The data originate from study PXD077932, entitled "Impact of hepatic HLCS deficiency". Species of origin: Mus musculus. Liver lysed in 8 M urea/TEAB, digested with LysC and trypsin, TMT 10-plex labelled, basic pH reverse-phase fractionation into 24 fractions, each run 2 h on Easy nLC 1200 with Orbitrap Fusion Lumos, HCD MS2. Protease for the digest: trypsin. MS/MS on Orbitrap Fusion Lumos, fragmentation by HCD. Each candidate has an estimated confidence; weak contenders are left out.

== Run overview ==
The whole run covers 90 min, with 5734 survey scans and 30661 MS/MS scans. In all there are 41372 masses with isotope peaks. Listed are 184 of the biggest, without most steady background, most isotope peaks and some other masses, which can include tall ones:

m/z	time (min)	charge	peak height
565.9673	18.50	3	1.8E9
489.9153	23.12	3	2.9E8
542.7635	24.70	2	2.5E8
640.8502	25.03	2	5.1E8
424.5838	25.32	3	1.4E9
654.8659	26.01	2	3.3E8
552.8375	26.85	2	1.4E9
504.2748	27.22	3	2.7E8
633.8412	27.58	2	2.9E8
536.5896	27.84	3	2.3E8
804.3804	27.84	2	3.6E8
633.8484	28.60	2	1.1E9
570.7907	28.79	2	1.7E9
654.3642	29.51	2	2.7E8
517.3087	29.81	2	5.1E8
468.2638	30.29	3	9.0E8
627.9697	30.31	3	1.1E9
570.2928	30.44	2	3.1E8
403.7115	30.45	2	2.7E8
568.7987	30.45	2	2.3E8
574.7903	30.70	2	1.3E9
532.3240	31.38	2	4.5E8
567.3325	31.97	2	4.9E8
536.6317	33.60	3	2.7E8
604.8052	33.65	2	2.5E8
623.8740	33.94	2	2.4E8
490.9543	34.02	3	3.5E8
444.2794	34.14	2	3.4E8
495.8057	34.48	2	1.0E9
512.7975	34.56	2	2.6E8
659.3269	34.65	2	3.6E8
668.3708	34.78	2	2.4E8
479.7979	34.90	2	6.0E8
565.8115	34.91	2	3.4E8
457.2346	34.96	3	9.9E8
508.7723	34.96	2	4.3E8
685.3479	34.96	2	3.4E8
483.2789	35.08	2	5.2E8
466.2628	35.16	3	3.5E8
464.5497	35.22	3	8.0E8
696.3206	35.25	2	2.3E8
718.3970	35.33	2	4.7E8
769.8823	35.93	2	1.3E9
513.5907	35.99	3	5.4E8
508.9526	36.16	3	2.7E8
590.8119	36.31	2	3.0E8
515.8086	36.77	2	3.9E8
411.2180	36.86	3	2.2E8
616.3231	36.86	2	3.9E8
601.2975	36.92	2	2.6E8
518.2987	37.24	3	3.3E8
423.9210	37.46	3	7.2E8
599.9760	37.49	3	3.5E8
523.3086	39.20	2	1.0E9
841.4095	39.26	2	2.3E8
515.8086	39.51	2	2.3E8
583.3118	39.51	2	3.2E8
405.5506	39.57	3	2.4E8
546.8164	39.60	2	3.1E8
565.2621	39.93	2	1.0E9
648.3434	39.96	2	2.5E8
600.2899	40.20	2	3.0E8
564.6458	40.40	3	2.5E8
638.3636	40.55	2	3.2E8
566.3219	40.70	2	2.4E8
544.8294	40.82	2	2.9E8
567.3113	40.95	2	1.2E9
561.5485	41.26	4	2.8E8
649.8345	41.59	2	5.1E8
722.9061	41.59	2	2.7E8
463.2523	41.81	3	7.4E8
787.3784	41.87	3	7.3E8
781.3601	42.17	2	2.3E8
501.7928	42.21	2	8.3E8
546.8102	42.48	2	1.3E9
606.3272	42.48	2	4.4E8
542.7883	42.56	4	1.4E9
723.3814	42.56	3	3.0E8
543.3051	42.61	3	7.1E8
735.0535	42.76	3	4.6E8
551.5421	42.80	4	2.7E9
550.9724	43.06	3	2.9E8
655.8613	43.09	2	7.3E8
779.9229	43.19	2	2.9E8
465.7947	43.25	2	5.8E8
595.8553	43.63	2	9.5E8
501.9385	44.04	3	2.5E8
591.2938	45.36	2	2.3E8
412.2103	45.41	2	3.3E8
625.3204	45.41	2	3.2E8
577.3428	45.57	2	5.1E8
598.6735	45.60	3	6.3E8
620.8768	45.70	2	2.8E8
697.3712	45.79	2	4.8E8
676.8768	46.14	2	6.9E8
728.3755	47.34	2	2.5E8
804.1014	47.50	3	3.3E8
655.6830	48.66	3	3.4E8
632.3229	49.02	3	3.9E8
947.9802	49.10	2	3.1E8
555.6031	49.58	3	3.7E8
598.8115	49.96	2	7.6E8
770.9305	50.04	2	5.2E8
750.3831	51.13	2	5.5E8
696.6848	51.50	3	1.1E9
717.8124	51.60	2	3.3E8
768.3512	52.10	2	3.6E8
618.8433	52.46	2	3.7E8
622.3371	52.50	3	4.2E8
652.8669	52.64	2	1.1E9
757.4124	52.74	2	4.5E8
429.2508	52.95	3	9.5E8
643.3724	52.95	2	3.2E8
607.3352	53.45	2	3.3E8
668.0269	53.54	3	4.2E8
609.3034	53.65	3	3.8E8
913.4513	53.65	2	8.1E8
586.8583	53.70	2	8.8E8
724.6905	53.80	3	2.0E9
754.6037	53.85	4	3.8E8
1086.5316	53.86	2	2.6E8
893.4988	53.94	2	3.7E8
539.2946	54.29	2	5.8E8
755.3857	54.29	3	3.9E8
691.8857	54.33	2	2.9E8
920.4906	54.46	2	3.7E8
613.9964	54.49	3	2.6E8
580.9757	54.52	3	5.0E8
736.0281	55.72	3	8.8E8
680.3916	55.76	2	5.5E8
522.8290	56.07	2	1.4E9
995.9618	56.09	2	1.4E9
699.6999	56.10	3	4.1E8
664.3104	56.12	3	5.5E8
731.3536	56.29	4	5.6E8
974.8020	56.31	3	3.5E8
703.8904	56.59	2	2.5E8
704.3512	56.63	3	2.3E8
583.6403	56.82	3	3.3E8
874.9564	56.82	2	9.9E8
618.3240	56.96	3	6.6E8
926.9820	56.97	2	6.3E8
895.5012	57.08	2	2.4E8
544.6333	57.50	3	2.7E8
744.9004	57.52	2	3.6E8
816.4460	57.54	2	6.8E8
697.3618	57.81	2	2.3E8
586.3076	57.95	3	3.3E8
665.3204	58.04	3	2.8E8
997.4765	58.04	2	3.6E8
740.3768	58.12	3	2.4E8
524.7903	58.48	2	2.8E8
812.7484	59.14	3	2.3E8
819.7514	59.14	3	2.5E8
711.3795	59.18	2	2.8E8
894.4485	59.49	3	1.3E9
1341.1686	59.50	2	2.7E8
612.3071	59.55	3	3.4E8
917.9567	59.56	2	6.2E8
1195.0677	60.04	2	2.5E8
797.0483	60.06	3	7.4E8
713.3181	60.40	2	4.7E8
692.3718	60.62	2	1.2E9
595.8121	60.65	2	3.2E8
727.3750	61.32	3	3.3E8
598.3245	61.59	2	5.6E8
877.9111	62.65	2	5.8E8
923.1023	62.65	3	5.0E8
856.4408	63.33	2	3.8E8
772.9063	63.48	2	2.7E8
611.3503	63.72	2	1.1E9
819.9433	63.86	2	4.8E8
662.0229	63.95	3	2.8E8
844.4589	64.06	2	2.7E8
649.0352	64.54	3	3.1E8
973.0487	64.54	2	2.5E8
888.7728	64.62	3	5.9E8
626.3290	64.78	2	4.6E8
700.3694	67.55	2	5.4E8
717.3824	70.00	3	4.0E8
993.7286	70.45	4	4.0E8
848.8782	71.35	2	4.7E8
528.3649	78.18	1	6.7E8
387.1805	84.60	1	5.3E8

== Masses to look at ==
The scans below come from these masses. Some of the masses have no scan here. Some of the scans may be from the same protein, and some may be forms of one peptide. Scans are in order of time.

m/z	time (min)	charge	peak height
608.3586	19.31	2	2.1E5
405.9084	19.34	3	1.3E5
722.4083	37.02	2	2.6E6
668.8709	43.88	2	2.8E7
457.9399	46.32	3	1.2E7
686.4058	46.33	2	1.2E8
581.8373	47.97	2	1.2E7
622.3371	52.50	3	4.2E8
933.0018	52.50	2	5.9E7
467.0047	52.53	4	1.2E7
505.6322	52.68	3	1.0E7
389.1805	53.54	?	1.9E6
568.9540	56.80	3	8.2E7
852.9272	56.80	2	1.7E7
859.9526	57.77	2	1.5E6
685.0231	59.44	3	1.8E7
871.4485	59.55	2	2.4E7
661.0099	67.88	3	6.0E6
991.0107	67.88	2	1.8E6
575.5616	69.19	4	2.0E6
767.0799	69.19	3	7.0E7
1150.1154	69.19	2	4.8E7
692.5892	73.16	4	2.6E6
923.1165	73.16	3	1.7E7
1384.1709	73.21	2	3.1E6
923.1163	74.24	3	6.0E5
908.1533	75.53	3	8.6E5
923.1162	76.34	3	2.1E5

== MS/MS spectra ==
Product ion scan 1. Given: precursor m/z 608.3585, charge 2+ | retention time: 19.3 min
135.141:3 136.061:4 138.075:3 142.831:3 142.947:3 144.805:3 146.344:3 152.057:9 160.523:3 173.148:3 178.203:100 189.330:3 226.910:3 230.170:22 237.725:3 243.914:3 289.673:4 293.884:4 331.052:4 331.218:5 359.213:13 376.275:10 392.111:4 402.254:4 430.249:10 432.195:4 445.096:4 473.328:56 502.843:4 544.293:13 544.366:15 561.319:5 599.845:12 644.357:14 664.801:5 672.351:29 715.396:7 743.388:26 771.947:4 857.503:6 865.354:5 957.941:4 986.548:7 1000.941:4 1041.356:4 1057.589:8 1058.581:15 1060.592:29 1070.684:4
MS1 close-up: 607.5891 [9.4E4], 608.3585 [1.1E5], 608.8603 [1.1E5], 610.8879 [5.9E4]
Best match: [TMT6plex]-EANQAPK[TMT6plex] (0.99)
Annotated peaks: tag ion 230.170, a1+ 331.218, b1+ 359.213, y1+ 376.275, a2+ 402.254, b2+ 430.249, y2+ 473.328, b3+ 544.293, y3+ 544.366, precursor-NH3++ 599.845, a4+ 644.357, b4+ 672.351, a5+ 715.396, b5+ 743.388, y6+ 857.503

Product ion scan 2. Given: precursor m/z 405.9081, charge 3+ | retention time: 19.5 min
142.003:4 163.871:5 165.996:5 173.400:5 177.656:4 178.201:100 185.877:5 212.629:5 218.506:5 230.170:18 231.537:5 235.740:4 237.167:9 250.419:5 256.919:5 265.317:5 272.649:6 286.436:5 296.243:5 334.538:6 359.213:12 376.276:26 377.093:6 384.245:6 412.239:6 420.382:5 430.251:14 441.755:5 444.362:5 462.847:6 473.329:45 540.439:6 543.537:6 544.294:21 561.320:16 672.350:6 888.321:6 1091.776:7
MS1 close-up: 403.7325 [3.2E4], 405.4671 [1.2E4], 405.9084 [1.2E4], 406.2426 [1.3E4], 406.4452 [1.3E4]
Same neutral mass as scan 1, in a different charge state and at about the same time. The peaks in common include that scan's b1+, b2+, b3+, b4+, y1+ and y2+.
Best match: [TMT6plex]-EANQAPK[TMT6plex] (0.99)
Annotated peaks: tag ion 230.170, y2++ 237.167, b1+ 359.213, y1+ 376.276, b2-H2O+ 412.239, b2+ 430.251, y2+ 473.329, b3+ 544.294, b4+ 672.350

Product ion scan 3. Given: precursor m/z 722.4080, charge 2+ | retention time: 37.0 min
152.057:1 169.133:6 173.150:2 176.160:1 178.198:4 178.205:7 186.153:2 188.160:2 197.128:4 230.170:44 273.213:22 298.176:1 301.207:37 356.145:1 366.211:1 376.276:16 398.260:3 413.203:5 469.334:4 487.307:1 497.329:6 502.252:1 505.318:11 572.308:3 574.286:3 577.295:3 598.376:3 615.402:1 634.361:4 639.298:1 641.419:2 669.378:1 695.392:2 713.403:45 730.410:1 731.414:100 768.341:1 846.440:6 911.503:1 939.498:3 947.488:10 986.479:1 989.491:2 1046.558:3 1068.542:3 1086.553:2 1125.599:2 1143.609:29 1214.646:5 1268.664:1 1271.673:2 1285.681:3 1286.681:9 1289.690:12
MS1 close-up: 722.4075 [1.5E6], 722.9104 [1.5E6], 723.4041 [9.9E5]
Best match: [TMT6plex]-APVTDPEEK[TMT6plex] (0.99)
Annotated peaks: internal-PV-CO 169.133, internal-PV 197.128, tag ion 230.170, a1+ 273.213, internal-PVT 298.176, b1+ 301.207, internal-PEE 356.145, y4++ 366.211, y1+ 376.276, b2+ 398.260, internal-PVTD 413.203, a3+ 469.334, y2-H2O+ 487.307, b3+ 497.329, y2+ 505.318, y8++ 572.308, b4+ 598.376, y3+ 634.361, internal-PVTDPE 639.298, b5-H2O+ 695.392, b5+ 713.403, y4+ 731.414, y5+ 846.440, a7+ 911.503, b7+ 939.498, y6+ 947.488, y7+ 1046.558, b8+ 1068.542, y8-H2O+ 1125.599, y8+ 1143.609

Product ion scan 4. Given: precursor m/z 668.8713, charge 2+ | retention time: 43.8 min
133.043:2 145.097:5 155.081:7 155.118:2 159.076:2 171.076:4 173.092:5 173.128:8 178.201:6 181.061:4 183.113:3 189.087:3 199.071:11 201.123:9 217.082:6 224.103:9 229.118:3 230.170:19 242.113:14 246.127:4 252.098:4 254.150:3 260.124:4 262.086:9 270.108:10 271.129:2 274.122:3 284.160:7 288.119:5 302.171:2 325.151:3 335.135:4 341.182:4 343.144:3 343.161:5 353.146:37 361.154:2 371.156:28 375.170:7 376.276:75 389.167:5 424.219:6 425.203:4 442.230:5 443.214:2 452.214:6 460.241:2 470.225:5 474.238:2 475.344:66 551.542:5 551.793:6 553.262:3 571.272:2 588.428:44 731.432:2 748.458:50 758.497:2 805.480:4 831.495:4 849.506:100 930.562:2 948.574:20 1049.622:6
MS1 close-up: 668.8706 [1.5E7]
Best match: ESATVTC[Carbamidomethyl]LVK[TMT6plex] (0.99)
Annotated peaks: imm(C(cam)) 133.043, internal-AT-CO 145.097, internal-AT-H2O 155.081, internal-SA 159.076, internal-AT 173.092, internal-TV-CO 173.128, internal-TV-H2O 183.113, a2+ 189.087, b2-H2O+ 199.071, internal-TV 201.123, b2+ 217.082, tag ion 230.170, internal-C[Carbamidomethyl]L-CO 246.127, a3+ 260.124, internal-TC[Carbamidomethyl] 262.086, b3-H2O+ 270.108, internal-C[Carbamidomethyl]L 274.122, internal-TVT-H2O 284.160, b3+ 288.119, internal-TVT 302.171, internal-VTC[Carbamidomethyl]-H2O 343.144, internal-VTC[Carbamidomethyl] 361.154, b4-H2O+ 371.156, internal-TC[Carbamidomethyl]L 375.170, y1+ 376.276, b4+ 389.167, b5-H2O+ 470.225, internal-VTC[Carbamidomethyl]L 474.238, y2+ 475.344, b6-H2O+ 571.272, y3+ 588.428, y4-NH3+ 731.432, y4+ 748.458, y5-H2O+ 831.495, y5+ 849.506, y6-H2O+ 930.562, y6+ 948.574, y7+ 1049.622

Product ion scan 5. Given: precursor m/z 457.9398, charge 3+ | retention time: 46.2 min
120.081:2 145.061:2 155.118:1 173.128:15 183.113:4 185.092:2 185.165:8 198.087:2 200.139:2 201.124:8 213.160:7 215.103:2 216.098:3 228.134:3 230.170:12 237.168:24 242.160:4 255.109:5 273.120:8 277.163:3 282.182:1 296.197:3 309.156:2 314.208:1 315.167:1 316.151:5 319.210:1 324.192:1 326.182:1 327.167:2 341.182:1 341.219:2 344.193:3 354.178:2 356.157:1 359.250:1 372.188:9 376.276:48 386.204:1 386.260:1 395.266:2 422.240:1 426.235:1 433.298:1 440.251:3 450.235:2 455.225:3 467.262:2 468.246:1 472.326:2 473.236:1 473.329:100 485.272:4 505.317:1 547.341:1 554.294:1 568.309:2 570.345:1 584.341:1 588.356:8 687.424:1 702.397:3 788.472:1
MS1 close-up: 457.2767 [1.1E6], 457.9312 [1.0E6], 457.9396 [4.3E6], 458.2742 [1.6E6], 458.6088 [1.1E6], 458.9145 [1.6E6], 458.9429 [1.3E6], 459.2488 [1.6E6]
Best match: GSQVLVTVDPK[TMT6plex] (0.99)
Annotated peaks: b2+ 145.061, internal-VT-CO 173.128, internal-VT-H2O 183.113, internal-VL-CO 185.165, internal-SQ-H2O 198.087, internal-QV-CO 200.139, internal-VT 201.124, internal-VL 213.160, internal-VD 215.103, internal-SQ 216.098, internal-QV 228.134, tag ion 230.170, y2++ 237.168, b3-H2O+ 255.109, b3+ 273.120, internal-LVT-H2O 296.197, internal-LVT 314.208, internal-SQV 315.167, internal-TVD 316.151, internal-QVL 341.219, a4+ 344.193, b4-H2O+ 354.178, y1-NH3+ 359.250, b4+ 372.188, y1+ 376.276, b5-H2O+ 467.262, b5-NH3+ 468.246, y2+ 473.329, b5+ 485.272, y3-H2O+ 570.345, b6+ 584.341, y3+ 588.356, y4+ 687.424, y5+ 788.472

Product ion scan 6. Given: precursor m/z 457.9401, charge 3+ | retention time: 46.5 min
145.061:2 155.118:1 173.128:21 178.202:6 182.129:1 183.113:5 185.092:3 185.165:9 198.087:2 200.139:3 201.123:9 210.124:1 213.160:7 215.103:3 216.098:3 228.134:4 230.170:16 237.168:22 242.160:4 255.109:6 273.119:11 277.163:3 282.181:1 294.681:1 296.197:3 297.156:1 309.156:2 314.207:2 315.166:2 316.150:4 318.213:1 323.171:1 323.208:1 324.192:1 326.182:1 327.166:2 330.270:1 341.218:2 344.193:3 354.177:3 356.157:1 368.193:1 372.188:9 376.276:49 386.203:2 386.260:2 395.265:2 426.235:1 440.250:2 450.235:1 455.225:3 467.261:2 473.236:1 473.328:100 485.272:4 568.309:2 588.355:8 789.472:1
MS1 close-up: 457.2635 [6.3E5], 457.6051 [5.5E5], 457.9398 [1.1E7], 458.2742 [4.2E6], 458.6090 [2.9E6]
The same precursor as scan 5 and at about the same time. The peaks in common include that scan's b2+, b3+, b4+, b5+, y1+, y2+, y2++ and y3+.
Best match: GSQVLVTVDPK[TMT6plex] (0.99)
Annotated peaks: b2+ 145.061, internal-VT-CO 173.128, internal-VT-H2O 183.113, internal-VL-CO 185.165, internal-SQ-H2O 198.087, internal-QV-CO 200.139, internal-VT 201.123, internal-VL 213.160, internal-VD 215.103, internal-SQ 216.098, internal-QV 228.134, tag ion 230.170, y2++ 237.168, b3-H2O+ 255.109, b3+ 273.119, y3++ 294.681, internal-LVT-H2O 296.197, internal-SQV-H2O 297.156, internal-LVT 314.207, internal-SQV 315.166, internal-TVD 316.150, internal-QVL 341.218, a4+ 344.193, b4-H2O+ 354.177, b4+ 372.188, y1+ 376.276, b5-H2O+ 467.261, y2+ 473.328, b5+ 485.272, y3+ 588.355

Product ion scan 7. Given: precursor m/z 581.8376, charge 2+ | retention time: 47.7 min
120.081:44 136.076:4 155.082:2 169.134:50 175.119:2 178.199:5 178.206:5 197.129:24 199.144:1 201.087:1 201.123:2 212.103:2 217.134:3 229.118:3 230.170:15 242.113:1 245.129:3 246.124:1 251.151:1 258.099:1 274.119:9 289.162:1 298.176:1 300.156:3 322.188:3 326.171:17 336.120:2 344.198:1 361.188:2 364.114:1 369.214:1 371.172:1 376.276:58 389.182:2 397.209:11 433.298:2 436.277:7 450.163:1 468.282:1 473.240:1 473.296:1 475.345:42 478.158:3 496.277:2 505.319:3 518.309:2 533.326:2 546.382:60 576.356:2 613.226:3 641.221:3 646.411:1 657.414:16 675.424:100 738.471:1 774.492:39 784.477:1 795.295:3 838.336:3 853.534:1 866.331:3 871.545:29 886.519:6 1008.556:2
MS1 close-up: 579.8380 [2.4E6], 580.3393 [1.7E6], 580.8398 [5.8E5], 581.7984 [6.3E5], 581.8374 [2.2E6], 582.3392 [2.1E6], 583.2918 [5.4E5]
Best match: GSFPVEAVK[TMT6plex] (0.99)
Annotated peaks: imm(F) 120.081, internal-PV-CO 169.134, internal-PV 197.129, internal-EA 201.087, internal-VE-CO 201.123, internal-FP-CO 217.134, internal-VE 229.118, tag ion 230.170, internal-FP 245.129, b3-H2O+ 274.119, internal-VEA 300.156, internal-PVE 326.171, internal-FPV 344.198, a4+ 361.188, b4-H2O+ 371.172, y1+ 376.276, b4+ 389.182, internal-PVEA 397.209, y6++ 436.277, internal-FPVE 473.240, y2+ 475.345, internal-PVEAV 496.277, y3+ 546.382, y4-H2O+ 657.414, y4+ 675.424, y5+ 774.492, y6-H2O+ 853.534, y6+ 871.545

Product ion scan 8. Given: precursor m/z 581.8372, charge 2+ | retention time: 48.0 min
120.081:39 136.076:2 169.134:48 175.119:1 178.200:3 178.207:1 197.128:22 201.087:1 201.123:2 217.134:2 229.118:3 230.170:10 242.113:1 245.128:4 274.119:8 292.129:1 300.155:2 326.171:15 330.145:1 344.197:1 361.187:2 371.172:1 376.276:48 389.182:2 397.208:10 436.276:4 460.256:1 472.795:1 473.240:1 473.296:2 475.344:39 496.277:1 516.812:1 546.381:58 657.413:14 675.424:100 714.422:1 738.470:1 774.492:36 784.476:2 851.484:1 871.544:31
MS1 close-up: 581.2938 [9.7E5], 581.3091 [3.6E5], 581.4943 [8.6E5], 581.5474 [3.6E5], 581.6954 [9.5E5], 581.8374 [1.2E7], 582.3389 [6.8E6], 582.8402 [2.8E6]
Same precursor as scan 7 and at about the same time. Recurring here: scan 7's b4+, y1+, y2+, y3+, y4+, y5+, y6+ and y6++.
Best match: GSFPVEAVK[TMT6plex] (0.99)
Annotated peaks: imm(F) 120.081, internal-PV-CO 169.134, internal-PV 197.128, internal-EA 201.087, internal-VE-CO 201.123, internal-FP-CO 217.134, internal-VE 229.118, tag ion 230.170, internal-FP 245.128, b3-H2O+ 274.119, b3+ 292.129, internal-VEA 300.155, internal-PVE 326.171, internal-FPV 344.197, a4+ 361.187, b4-H2O+ 371.172, y1+ 376.276, b4+ 389.182, internal-PVEA 397.208, y6++ 436.276, internal-FPVE 473.240, y2+ 475.344, internal-PVEAV 496.277, y3+ 546.381, y4-H2O+ 657.413, y4+ 675.424, y5+ 774.492, y6+ 871.544

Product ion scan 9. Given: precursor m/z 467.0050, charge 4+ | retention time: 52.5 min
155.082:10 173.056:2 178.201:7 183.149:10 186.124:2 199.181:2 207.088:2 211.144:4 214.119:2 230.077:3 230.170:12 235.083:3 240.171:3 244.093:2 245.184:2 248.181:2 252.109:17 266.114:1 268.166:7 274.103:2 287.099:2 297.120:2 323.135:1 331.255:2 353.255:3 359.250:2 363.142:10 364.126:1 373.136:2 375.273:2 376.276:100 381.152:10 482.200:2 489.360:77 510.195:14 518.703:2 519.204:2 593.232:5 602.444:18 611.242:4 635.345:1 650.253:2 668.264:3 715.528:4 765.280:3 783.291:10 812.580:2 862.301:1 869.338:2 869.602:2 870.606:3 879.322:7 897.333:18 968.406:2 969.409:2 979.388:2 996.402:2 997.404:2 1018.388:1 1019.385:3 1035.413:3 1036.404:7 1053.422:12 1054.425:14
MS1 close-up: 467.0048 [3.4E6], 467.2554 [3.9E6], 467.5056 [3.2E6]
Best match: HNEETGDNVGPLIIK[TMT6plex] (0.99)
Annotated peaks: internal-GP 155.082, internal-GD 173.056, internal-PL-CO 183.149, internal-NV-CO 186.124, internal-PL 211.144, internal-NV 214.119, internal-DN 230.077, tag ion 230.170, b2-NH3+ 235.083, internal-NE 244.093, y2++ 245.184, b2+ 252.109, internal-GPL 268.166, internal-TGD 274.103, internal-GDN 287.099, b5-H2O++ 297.120, y1-NH3+ 359.250, b3-H2O+ 363.142, b3-NH3+ 364.126, internal-NEE 373.136, y1+ 376.276, b3+ 381.152, a4+ 482.200, y2+ 489.360, b4+ 510.195, b10-NH3++ 518.703, b10-NH3++ M+1 519.204, b5-H2O+ 593.232, y3+ 602.444, b5+ 611.242, b6-H2O+ 650.253, b6+ 668.264, y4+ 715.528, b7-H2O+ 765.280, b7+ 783.291, y5+ 812.580, a8+ 869.338, y6+ 869.602, b8-H2O+ 879.322, b8+ 897.333, a9+ 968.406, b9+ 996.402, b9+ M+1 997.404, b10-H2O+ 1035.413, b10-NH3+ 1036.404, b10+ 1053.422, b10+ M+1 1054.425

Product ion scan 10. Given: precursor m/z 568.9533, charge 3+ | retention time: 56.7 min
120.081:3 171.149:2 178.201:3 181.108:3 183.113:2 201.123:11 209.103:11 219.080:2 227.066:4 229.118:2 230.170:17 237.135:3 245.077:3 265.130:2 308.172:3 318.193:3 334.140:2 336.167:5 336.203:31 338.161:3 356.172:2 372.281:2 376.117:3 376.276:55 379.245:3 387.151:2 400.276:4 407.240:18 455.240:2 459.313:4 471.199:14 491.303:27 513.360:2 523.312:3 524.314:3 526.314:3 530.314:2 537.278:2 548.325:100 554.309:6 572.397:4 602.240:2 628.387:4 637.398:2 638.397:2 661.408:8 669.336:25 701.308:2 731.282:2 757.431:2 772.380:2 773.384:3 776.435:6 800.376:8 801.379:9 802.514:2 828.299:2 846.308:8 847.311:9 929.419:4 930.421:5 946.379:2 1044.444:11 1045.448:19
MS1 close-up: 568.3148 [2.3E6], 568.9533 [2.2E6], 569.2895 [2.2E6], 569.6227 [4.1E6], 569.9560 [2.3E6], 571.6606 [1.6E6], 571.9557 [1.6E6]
Best match: VVHAFDMEDLGDK[TMT6plex] (0.99)
Annotated peaks: imm(F) 120.081, a2+ 171.149, internal-HA-CO 181.108, internal-DL-CO 201.123, internal-HA 209.103, internal-ED-H2O 227.066, internal-DL 229.118, tag ion 230.170, internal-VH 237.135, internal-ED 245.077, internal-VHA 308.172, b3-H2O+ 318.193, internal-AFD 334.140, b3+ 336.203, internal-HAF 356.172, internal-DME 376.117, y1+ 376.276, a4+ 379.245, b4+ 407.240, internal-VHAF 455.240, internal-HAFD 471.199, y2+ 491.303, a5+ 526.314, y3-H2O+ 530.314, y3+ 548.325, b5+ 554.309, y4+ 661.408, b6+ 669.336, a7+ 772.380, y5+ 776.435, b7+ 800.376, b8+ 929.419, b9+ 1044.444

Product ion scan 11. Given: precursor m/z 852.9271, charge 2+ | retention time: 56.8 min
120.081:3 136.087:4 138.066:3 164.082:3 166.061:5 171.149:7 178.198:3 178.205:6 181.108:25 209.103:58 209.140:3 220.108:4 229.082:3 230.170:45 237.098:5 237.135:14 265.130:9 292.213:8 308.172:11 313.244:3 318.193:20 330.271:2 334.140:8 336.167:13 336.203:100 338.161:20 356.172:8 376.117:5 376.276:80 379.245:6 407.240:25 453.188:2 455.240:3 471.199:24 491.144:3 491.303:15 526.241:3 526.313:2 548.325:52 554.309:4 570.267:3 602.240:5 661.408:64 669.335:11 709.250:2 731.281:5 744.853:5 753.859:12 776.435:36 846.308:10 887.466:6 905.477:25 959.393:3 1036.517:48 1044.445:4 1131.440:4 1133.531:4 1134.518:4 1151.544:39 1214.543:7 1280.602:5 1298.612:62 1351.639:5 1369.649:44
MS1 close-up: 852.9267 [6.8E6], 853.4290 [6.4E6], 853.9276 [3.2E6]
The same neutral mass as scan 10, at another charge and at about the same time. The peaks in common include scan 10's b5+, b6+, b9+, y1+, y2+, y3+, y4+ and y5+.
Best match: VVHAFDMEDLGDK[TMT6plex] (0.99)
Annotated peaks: imm(F) 120.081, a2+ 171.149, internal-HA-CO 181.108, internal-HA 209.103, internal-VH-CO 209.140, tag ion 230.170, internal-VH 237.135, internal-VHA 308.172, b3-H2O+ 318.193, internal-AFD 334.140, b3+ 336.203, internal-HAF 356.172, internal-DME 376.117, y1+ 376.276, a4+ 379.245, b4+ 407.240, internal-VHAF 455.240, internal-HAFD 471.199, internal-DMED 491.144, y2+ 491.303, a5+ 526.313, y3+ 548.325, b5+ 554.309, b10-H2O++ 570.267, y4+ 661.408, b6+ 669.335, y11-H2O++ 744.853, y11++ 753.859, y5+ 776.435, y6-H2O+ 887.466, y6+ 905.477, y7+ 1036.517, b9+ 1044.445, y8-H2O+ 1133.531, y8-NH3+ 1134.518, y8+ 1151.544, b11+ 1214.543, y9-H2O+ 1280.602, y9+ 1298.612, y10-H2O+ 1351.639, y10+ 1369.649

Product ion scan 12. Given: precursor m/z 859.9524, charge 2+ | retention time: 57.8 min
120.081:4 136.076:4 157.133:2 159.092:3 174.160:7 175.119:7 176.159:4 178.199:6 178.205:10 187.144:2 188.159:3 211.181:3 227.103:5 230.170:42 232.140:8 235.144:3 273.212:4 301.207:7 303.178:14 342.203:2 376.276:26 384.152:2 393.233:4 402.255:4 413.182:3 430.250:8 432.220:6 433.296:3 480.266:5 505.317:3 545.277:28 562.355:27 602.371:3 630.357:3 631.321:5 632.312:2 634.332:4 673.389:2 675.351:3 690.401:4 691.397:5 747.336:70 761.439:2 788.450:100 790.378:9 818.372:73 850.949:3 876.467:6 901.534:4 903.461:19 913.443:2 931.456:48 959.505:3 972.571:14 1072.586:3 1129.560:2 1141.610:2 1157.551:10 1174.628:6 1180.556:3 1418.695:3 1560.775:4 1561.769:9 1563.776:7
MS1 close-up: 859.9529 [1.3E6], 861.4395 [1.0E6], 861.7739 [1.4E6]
Best match: [TMT6plex]-AEDSDAIPEWK[TMT6plex] (0.99)
Annotated peaks: imm(W) 159.092, internal-PE 227.103, tag ion 230.170, a1+ 273.212, b1+ 301.207, y1+ 376.276, a2+ 402.255, internal-PEW 413.182, b2+ 430.250, b3+ 545.277, y2+ 562.355, b4+ 632.312, y3-H2O+ 673.389, y3+ 691.397, b5+ 747.336, y4+ 788.450, a6+ 790.378, b6+ 818.372, precursor-H2O++ 850.949, y5+ 901.534, a7+ 903.461, b7-H2O+ 913.443, b7+ 931.456, y6+ 972.571, a9+ 1129.560, b9+ 1157.551, y8+ 1174.628, y10+ 1418.695

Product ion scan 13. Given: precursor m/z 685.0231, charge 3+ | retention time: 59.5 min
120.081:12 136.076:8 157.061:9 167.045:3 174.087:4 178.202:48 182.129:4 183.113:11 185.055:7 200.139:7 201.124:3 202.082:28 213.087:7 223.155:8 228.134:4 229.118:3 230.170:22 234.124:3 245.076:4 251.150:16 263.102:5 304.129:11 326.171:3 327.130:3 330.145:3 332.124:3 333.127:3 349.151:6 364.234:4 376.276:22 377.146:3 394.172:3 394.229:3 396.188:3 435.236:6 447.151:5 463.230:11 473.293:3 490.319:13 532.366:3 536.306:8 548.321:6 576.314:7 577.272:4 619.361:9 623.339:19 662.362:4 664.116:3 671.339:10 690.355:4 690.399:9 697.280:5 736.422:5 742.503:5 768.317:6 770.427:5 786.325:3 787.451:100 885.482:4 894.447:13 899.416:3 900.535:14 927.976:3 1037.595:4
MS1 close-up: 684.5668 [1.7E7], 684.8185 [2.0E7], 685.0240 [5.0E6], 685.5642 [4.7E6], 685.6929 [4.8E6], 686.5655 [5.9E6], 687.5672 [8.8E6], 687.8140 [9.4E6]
Best match: SNFDLNPDLHLPAENK[TMT6plex] (0.99)
Annotated peaks: imm(F) 120.081, a2+ 174.087, b2-NH3+ 185.055, internal-LN-CO 200.139, internal-DL-CO 201.124, b2+ 202.082, internal-PD 213.087, internal-LH-CO 223.155, internal-LN 228.134, internal-DL 229.118, tag ion 230.170, internal-LH 251.150, internal-FD 263.102, internal-PDL 326.171, internal-NPD 327.130, b3-NH3+ 332.124, b3+ 349.151, internal-LHL 364.234, y1+ 376.276, internal-NFD 377.146, y5++ 394.229, b4-NH3+ 447.151, internal-PDLH 463.230, y2-NH3+ 473.293, y2+ 490.319, internal-PDLHL 576.314, y3+ 619.361, y4+ 690.399, y5-NH3+ 770.427, y5+ 787.451, y6+ 900.535, y7+ 1037.595

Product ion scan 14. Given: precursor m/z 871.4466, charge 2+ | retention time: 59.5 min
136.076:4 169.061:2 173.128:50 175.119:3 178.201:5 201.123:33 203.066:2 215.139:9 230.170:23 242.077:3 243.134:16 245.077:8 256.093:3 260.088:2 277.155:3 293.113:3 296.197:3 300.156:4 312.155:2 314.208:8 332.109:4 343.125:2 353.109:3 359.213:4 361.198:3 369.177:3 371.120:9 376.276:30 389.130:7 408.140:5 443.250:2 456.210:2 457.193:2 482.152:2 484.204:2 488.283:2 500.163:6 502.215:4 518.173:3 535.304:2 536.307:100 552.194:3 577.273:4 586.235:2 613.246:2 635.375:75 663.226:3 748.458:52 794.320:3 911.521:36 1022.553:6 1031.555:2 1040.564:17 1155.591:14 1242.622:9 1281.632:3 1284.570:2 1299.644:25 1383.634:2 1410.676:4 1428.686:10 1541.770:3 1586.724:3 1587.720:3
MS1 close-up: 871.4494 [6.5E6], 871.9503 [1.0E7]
Best match: SILEGSDEYLVC[Carbamidomethyl]K[TMT6plex] (0.99)
Annotated peaks: imm(Y) 136.076, a2+ 173.128, b2+ 201.123, internal-SD 203.066, internal-LE-CO 215.139, tag ion 230.170, internal-GSD-H2O 242.077, internal-LE 243.134, internal-DE 245.077, internal-GSD 260.088, internal-YL 277.155, internal-EY 293.113, b3-H2O+ 296.197, internal-LEG 300.156, b3+ 314.208, internal-SDE 332.109, y1+ 376.276, internal-EGSD 389.130, internal-DEY 408.140, b4+ 443.250, y2+ 536.307, y3+ 635.375, y4+ 748.458, y5+ 911.521, y6-H2O+ 1022.553, y6+ 1040.564, y7+ 1155.591, y8+ 1242.622, y9-H2O+ 1281.632, y9+ 1299.644, y10-H2O+ 1410.676, y10+ 1428.686, y11+ 1541.770

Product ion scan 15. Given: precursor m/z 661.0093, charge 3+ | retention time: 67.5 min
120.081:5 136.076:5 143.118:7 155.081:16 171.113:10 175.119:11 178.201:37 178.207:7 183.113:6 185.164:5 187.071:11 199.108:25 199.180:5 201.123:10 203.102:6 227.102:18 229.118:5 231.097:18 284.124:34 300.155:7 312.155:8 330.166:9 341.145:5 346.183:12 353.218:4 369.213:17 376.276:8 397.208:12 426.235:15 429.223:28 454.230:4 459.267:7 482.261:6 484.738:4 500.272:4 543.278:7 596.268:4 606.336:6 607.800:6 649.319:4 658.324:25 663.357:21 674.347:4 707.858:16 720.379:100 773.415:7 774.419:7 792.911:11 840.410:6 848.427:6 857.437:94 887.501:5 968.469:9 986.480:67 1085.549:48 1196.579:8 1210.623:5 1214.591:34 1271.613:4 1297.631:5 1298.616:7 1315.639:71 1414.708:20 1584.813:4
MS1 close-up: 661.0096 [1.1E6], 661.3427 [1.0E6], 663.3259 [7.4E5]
Best match: IGPEGLVTEVEHGGFLGNR (0.99)
Annotated peaks: imm(F) 120.081, a2+ 143.118, internal-GP 155.081, b2+ 171.113, y1+ 175.119, internal-VT-H2O 183.113, internal-EG 187.071, internal-PE-CO 199.108, internal-VT 201.123, internal-TE-CO 203.102, internal-PE 227.102, internal-EV 229.118, internal-TE 231.097, internal-GPE 284.124, internal-EGL 300.155, internal-VTE-H2O 312.155, internal-VTE 330.166, internal-GPEG 341.145, y3+ 346.183, a4+ 369.213, b4+ 397.208, a5+ 426.235, y8++ 429.223, b5+ 454.230, y4+ 459.267, y9-H2O++ 484.738, y10++ 543.278, y5+ 606.336, y11++ 607.800, y12-H2O++ 649.319, y12++ 658.324, y6+ 663.357, y13++ 707.858, y7+ 720.379, y15++ 792.911, y8-NH3+ 840.410, y16-H2O++ 848.427, y8+ 857.437, y9-H2O+ 968.469, y9+ 986.480, y10+ 1085.549, y11-H2O+ 1196.579, y11+ 1214.591, y12-H2O+ 1297.631, y12-NH3+ 1298.616, y12+ 1315.639, y13+ 1414.708, y15+ 1584.813

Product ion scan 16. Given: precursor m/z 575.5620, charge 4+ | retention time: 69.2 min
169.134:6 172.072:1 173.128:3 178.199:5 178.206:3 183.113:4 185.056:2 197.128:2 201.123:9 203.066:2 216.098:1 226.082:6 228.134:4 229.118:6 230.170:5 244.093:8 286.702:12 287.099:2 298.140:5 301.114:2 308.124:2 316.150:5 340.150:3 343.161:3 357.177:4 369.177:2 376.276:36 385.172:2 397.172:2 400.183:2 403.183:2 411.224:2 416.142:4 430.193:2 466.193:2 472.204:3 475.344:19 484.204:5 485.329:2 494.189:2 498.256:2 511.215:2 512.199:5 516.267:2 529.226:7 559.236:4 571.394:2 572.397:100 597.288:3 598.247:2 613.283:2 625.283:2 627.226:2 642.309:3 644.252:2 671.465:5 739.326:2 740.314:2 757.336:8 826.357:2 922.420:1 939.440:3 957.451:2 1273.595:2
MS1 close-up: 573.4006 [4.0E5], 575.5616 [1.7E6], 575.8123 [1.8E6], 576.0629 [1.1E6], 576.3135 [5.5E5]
Best match: LDGNELDLSLSDLNEVPVK[TMT6plex] (0.99)
Annotated peaks: internal-VP-CO 169.134, internal-GN 172.072, internal-SD-H2O 185.056, internal-VP 197.128, a2+ 201.123, internal-SD 203.066, internal-NE-CO 216.098, internal-NE-H2O 226.082, internal-LN 228.134, b2+ 229.118, tag ion 230.170, internal-NE 244.093, y3++ 286.702, internal-DGN 287.099, internal-DLS-H2O 298.140, internal-GNE 301.114, internal-DLS 316.150, internal-DLN 343.161, internal-NEL 357.177, y1+ 376.276, b4+ 400.183, internal-SLSD 403.183, internal-DGNE 416.142, internal-SDLN 430.193, internal-NELD 472.204, y2+ 475.344, b5-H2O+ 511.215, b5-NH3+ 512.199, b5+ 529.226, y3+ 572.397, b6-NH3+ 625.283, b6+ 642.309, y4+ 671.465, b7-H2O+ 739.326, b7-NH3+ 740.314, b7+ 757.336, b9-H2O+ 939.440, b9+ 957.451

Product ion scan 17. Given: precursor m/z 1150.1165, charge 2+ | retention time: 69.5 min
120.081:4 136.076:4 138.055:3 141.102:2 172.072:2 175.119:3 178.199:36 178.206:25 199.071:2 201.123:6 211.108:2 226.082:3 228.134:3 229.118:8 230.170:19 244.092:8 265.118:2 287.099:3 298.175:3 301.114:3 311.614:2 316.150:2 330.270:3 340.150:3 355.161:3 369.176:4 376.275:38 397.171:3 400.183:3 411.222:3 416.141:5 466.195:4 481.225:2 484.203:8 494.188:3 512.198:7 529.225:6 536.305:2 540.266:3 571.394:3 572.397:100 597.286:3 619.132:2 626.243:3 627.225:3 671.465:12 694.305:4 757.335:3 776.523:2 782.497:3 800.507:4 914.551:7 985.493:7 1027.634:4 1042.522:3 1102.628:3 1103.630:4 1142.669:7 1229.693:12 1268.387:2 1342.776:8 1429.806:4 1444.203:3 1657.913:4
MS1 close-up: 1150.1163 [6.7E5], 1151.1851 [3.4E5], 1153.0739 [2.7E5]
Same neutral mass as scan 16, in a different charge state and at about the same time. Shared peaks include scan 16's b2+, b4+, b5+, b7+, y1+, y3+ and y4+.
Best match: LDGNELDLSLSDLNEVPVK[TMT6plex] (0.99)
Annotated peaks: internal-GN 172.072, a2+ 201.123, b2-H2O+ 211.108, internal-NE-H2O 226.082, internal-LN 228.134, b2+ 229.118, tag ion 230.170, internal-NE 244.092, internal-DGN 287.099, internal-GNE 301.114, internal-DLS 316.150, y1+ 376.275, b4+ 400.183, internal-DGNE 416.141, b5-NH3+ 512.198, b5+ 529.225, y3+ 572.397, y4+ 671.465, b7+ 757.335, y5-H2O+ 782.497, y5+ 800.507, y6+ 914.551, y7+ 1027.634, y8+ 1142.669, y9+ 1229.693, y10+ 1342.776, y11+ 1429.806, y13+ 1657.913

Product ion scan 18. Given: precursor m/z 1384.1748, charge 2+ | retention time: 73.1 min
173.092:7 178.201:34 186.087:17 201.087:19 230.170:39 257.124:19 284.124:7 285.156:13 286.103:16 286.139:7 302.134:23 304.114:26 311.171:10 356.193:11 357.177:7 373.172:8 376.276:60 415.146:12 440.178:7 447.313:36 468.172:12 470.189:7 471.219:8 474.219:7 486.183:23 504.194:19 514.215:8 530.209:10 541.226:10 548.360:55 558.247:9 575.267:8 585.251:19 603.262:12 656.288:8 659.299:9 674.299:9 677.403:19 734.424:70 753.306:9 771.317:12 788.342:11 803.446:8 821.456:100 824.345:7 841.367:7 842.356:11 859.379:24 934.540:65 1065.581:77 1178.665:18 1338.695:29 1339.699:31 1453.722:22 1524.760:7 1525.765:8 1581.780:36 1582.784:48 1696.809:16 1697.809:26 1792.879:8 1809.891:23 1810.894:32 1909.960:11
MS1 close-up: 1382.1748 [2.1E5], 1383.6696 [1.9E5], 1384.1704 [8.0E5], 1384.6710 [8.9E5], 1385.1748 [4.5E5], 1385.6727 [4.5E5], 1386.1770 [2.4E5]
Best match: AETSDVANAVLDGADC[Carbamidomethyl]IMLSGETAK[TMT6plex] (0.99)
Annotated peaks: a2+ 173.092, internal-AN 186.087, b2+ 201.087, tag ion 230.170, internal-ANA 257.124, b3-H2O+ 284.124, internal-VAN 285.156, internal-TSD-H2O 286.103, internal-DVA 286.139, b3+ 302.134, internal-TSD 304.114, internal-VANA 356.193, internal-LDGA 357.177, internal-SDVA 373.172, y1+ 376.276, y2+ 447.313, b5-H2O+ 486.183, b5+ 504.194, y3+ 548.360, a6+ 575.267, b6-H2O+ 585.251, b6+ 603.262, b7-H2O+ 656.288, b7+ 674.299, y4+ 677.403, y5+ 734.424, b8-NH3+ 771.317, b8+ 788.342, y6-H2O+ 803.446, y6+ 821.456, b9-H2O+ 841.367, b9-NH3+ 842.356, b9+ 859.379, y7+ 934.540, y8+ 1065.581, y9+ 1178.665, y10+ 1338.695, y10+ M+1 1339.699, y11+ 1453.722, y12+ 1524.760, y12+ M+1 1525.765, y13+ 1581.780, y13+ M+1 1582.784, y14+ 1696.809, y14+ M+1 1697.809, y15-NH3+ 1792.879, y15+ 1809.891, y15+ M+1 1810.894

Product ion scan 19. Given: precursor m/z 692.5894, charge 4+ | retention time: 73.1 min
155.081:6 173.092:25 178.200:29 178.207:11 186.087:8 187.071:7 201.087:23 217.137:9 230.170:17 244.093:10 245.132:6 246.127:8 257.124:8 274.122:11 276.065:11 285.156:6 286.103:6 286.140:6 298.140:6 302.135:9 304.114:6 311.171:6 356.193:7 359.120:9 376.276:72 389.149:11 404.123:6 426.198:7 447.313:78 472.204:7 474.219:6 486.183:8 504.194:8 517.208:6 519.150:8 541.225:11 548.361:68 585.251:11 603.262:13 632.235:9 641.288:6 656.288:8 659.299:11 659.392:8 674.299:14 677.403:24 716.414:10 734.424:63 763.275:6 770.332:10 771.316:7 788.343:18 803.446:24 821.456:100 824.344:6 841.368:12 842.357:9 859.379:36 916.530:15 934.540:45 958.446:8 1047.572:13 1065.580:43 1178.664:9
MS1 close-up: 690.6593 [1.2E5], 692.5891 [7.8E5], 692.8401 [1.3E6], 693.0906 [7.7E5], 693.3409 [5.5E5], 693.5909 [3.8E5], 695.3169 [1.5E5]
Same neutral mass as scan 18, at another charge and at about the same time. Shared peaks include that scan's y2+, y3+, y4+, y5+, y6+, y7+, y8+ and y9+.
Best match: AETSDVANAVLDGADC[Carbamidomethyl]IMLSGETAK[TMT6plex] (0.99)
Annotated peaks: a2+ 173.092, internal-AN 186.087, internal-AD 187.071, b2+ 201.087, internal-IM-CO 217.137, tag ion 230.170, internal-DGA 244.093, internal-IM 245.132, internal-C[Carbamidomethyl]I-CO 246.127, internal-ANA 257.124, internal-C[Carbamidomethyl]I 274.122, internal-DC[Carbamidomethyl] 276.065, internal-VAN 285.156, internal-TSD-H2O 286.103, internal-DVA 286.140, b3+ 302.135, internal-TSD 304.114, internal-VANA 356.193, internal-DGAD 359.120, y1+ 376.276, internal-DC[Carbamidomethyl]I 389.149, internal-GADC[Carbamidomethyl] 404.123, y2+ 447.313, b5-H2O+ 486.183, b5+ 504.194, y3+ 548.361, b6-H2O+ 585.251, b6+ 603.262, b7-H2O+ 656.288, y4-H2O+ 659.392, b7+ 674.299, y4+ 677.403, y5-H2O+ 716.414, y5+ 734.424, b8-H2O+ 770.332, b8-NH3+ 771.316, b8+ 788.343, y6-H2O+ 803.446, y6+ 821.456, b9-H2O+ 841.368, b9-NH3+ 842.357, b9+ 859.379, y7-H2O+ 916.530, y7+ 934.540, b10+ 958.446, y8-H2O+ 1047.572, y8+ 1065.580, y9+ 1178.664

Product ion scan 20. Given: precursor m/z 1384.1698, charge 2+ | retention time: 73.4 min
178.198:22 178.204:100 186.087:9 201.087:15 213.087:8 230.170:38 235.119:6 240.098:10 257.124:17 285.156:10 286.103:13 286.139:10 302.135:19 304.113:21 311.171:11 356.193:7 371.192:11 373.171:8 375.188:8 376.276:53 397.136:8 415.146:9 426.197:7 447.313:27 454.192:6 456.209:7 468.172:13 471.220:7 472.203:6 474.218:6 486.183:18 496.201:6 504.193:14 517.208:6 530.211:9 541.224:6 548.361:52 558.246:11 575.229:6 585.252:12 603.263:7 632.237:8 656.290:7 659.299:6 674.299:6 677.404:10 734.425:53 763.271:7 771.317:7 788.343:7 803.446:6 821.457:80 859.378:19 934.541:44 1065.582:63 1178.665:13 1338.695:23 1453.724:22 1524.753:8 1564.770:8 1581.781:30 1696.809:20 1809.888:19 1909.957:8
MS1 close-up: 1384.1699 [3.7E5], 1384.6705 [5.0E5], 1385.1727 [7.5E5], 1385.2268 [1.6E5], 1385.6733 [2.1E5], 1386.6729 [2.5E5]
The same neutral mass as scan 19, in a different charge state and at about the same time. Shared peaks include scan 19's y2+, y3+, y4+, y5+, y6+, y7+, y8+ and y9+.
Best match: AETSDVANAVLDGADC[Carbamidomethyl]IMLSGETAK[TMT6plex] (0.99)
Annotated peaks: internal-AN 186.087, b2+ 201.087, tag ion 230.170, internal-ANA 257.124, internal-VAN 285.156, internal-TSD-H2O 286.103, internal-DVA 286.139, b3+ 302.135, internal-TSD 304.113, internal-VANA 356.193, internal-SDVA 373.171, y1+ 376.276, y2+ 447.313, b5-H2O+ 486.183, b5+ 504.193, y3+ 548.361, b6-H2O+ 585.252, b6+ 603.263, b7-H2O+ 656.290, b7+ 674.299, y4+ 677.404, y5+ 734.425, b8-NH3+ 771.317, b8+ 788.343, y6-H2O+ 803.446, y6+ 821.457, b9+ 859.378, y7+ 934.541, y8+ 1065.582, y9+ 1178.665, y10+ 1338.695, y11+ 1453.724, y12+ 1524.753, y13+ 1581.781, y14+ 1696.809, y15+ 1809.888

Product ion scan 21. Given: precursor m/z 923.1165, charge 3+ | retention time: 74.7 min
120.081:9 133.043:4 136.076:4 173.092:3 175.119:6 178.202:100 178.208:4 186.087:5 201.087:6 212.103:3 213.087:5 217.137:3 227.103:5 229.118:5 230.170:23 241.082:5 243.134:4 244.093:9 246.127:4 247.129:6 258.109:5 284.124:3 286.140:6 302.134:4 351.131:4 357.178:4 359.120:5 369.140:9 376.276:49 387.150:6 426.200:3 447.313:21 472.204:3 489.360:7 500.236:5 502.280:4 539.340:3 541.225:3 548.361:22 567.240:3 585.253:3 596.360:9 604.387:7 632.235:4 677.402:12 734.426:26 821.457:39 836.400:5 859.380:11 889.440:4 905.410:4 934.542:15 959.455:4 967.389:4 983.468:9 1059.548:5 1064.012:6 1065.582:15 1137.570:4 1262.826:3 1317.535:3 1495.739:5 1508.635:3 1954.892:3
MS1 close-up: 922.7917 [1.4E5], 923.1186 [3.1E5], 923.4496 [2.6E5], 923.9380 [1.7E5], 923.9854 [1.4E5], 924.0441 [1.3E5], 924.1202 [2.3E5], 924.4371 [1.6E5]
The same neutral mass as scan 19, at another charge, but 2 min later. Shared peaks include that scan's y1+, y2+, y3+, y4+, y5+, y6+, y7+ and y8+.
Best match: AETSDVANAVLDGADC[Carbamidomethyl]IMLSGETAK[TMT6plex] (0.90)
Annotated peaks: imm(C(cam)) 133.043, a2+ 173.092, b2+ 201.087, tag ion 230.170, internal-DGA 244.093, b3-H2O+ 284.124, internal-DVA 286.140, b3+ 302.134, internal-LDGA 357.178, internal-DGAD 359.120, y1+ 376.276, y2+ 447.313, y3+ 548.361, b6-H2O+ 585.253, y4+ 677.402, y5+ 734.426, y6+ 821.457, b9+ 859.380, y7+ 934.542, y8+ 1065.582

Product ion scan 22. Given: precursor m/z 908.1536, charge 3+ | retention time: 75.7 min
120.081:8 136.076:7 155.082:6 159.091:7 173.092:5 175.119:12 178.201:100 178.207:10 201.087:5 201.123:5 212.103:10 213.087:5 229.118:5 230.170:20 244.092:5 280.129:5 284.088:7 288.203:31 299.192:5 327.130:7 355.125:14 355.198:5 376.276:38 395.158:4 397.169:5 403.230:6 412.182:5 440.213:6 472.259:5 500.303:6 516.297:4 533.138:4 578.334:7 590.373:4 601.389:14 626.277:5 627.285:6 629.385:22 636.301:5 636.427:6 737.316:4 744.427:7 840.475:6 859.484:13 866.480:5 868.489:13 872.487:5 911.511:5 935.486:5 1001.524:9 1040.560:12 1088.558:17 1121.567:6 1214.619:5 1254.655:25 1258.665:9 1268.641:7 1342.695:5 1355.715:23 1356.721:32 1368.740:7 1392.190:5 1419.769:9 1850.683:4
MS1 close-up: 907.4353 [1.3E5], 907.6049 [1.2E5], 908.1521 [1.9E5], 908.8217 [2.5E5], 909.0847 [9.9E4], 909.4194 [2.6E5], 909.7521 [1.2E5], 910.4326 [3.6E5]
Best match: no peptide assigned

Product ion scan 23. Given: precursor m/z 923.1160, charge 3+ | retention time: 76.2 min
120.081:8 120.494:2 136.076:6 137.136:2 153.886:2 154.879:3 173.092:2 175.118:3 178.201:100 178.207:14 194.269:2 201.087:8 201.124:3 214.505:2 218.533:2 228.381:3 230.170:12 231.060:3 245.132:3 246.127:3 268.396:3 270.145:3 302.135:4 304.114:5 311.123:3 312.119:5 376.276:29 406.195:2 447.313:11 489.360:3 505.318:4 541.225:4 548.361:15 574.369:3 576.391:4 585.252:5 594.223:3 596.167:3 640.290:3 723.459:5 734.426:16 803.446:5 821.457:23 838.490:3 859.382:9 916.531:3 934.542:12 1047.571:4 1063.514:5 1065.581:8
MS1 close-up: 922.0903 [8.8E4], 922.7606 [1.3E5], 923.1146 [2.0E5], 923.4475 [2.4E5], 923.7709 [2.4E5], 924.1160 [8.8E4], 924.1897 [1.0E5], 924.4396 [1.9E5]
Same neutral mass as scan 20, in a different charge state, but 3 min later. Shared peaks include scan 20's b9+, y1+, y2+, y3+, y5+, y6+, y7+ and y8+.
Best match: AETSDVANAVLDGADC[Carbamidomethyl]IMLSGETAK[TMT6plex] (0.90)
Annotated peaks: a2+ 173.092, b2+ 201.087, tag ion 230.170, b3+ 302.135, internal-TSD 304.114, y1+ 376.276, y2+ 447.313, y3+ 548.361, b6-H2O+ 585.252, y5+ 734.426, y6-H2O+ 803.446, y6+ 821.457, b9+ 859.382, y7-H2O+ 916.531, y7+ 934.542, y8-H2O+ 1047.571, y8+ 1065.581

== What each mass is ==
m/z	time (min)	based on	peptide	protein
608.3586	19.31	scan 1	[TMT6plex]-EANQAPK[TMT6plex]	Lrrc59
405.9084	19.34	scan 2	[TMT6plex]-EANQAPK[TMT6plex]	Lrrc59
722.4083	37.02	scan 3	[TMT6plex]-APVTDPEEK[TMT6plex]	Pds5b
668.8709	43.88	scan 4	ESATVTC[Carbamidomethyl]LVK[TMT6plex]	Ighm
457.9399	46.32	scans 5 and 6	GSQVLVTVDPK[TMT6plex]	Pklr
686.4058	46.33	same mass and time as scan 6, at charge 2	GSQVLVTVDPK[TMT6plex]	Pklr
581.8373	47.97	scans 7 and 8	GSFPVEAVK[TMT6plex]	Pklr
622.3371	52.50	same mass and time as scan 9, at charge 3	HNEETGDNVGPLIIK[TMT6plex]	Cisd1
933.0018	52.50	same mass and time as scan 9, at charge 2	HNEETGDNVGPLIIK[TMT6plex]	Cisd1
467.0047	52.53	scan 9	HNEETGDNVGPLIIK[TMT6plex]	Cisd1
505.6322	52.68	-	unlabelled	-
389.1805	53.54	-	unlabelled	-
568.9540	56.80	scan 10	VVHAFDMEDLGDK[TMT6plex]	Cisd1
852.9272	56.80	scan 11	VVHAFDMEDLGDK[TMT6plex]	Cisd1
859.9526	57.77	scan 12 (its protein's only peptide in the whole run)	[TMT6plex]-AEDSDAIPEWK[TMT6plex]	Ank1 (rests on one peptide)
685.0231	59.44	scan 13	SNFDLNPDLHLPAENK[TMT6plex]	Nrdc
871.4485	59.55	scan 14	SILEGSDEYLVC[Carbamidomethyl]K[TMT6plex]	Ighm
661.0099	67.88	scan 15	IGPEGLVTEVEHGGFLGNR	Pklr
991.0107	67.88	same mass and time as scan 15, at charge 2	IGPEGLVTEVEHGGFLGNR	Pklr
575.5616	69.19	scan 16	LDGNELDLSLSDLNEVPVK[TMT6plex]	Lrrc59
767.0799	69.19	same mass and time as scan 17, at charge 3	LDGNELDLSLSDLNEVPVK[TMT6plex]	Lrrc59
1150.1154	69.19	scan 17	LDGNELDLSLSDLNEVPVK[TMT6plex]	Lrrc59
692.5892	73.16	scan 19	AETSDVANAVLDGADC[Carbamidomethyl]IMLSGETAK[TMT6plex]	Pklr
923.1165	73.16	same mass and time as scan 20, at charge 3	AETSDVANAVLDGADC[Carbamidomethyl]IMLSGETAK[TMT6plex]	Pklr
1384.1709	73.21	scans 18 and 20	AETSDVANAVLDGADC[Carbamidomethyl]IMLSGETAK[TMT6plex]	Pklr
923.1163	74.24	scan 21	AETSDVANAVLDGADC[Carbamidomethyl]IMLSGETAK[TMT6plex]	Pklr
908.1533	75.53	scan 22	unlabelled	-
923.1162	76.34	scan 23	AETSDVANAVLDGADC[Carbamidomethyl]IMLSGETAK[TMT6plex]	Pklr

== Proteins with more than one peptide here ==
- Scans 1, 2, 16 and 17: 2 peptides of Leucine-rich repeat-containing protein 59 (Lrrc59, Q922Q8). These scans cover residues 15-33 and 220-226 of its 307 residues.
- Scans 4 and 14: 2 peptides of Immunoglobulin heavy constant mu (Ighm, P01872). These scans cover residues 77-89 and 346-355 of its 454 residues.
- Scans 5, 6, 7, 8, 15, 18, 19, 20, 21 and 23: 4 peptides of Pyruvate kinase PKLR (Pklr, P53657). These scans cover residues 180-190, 231-249 and 386-419 of its 574 residues.
- Scans 9, 10 and 11: 2 peptides of CDGSH iron-sulfur domain-containing protein 1 (Cisd1, Q91WS0). These scans cover residues 56-68 and 90-104 of its 108 residues.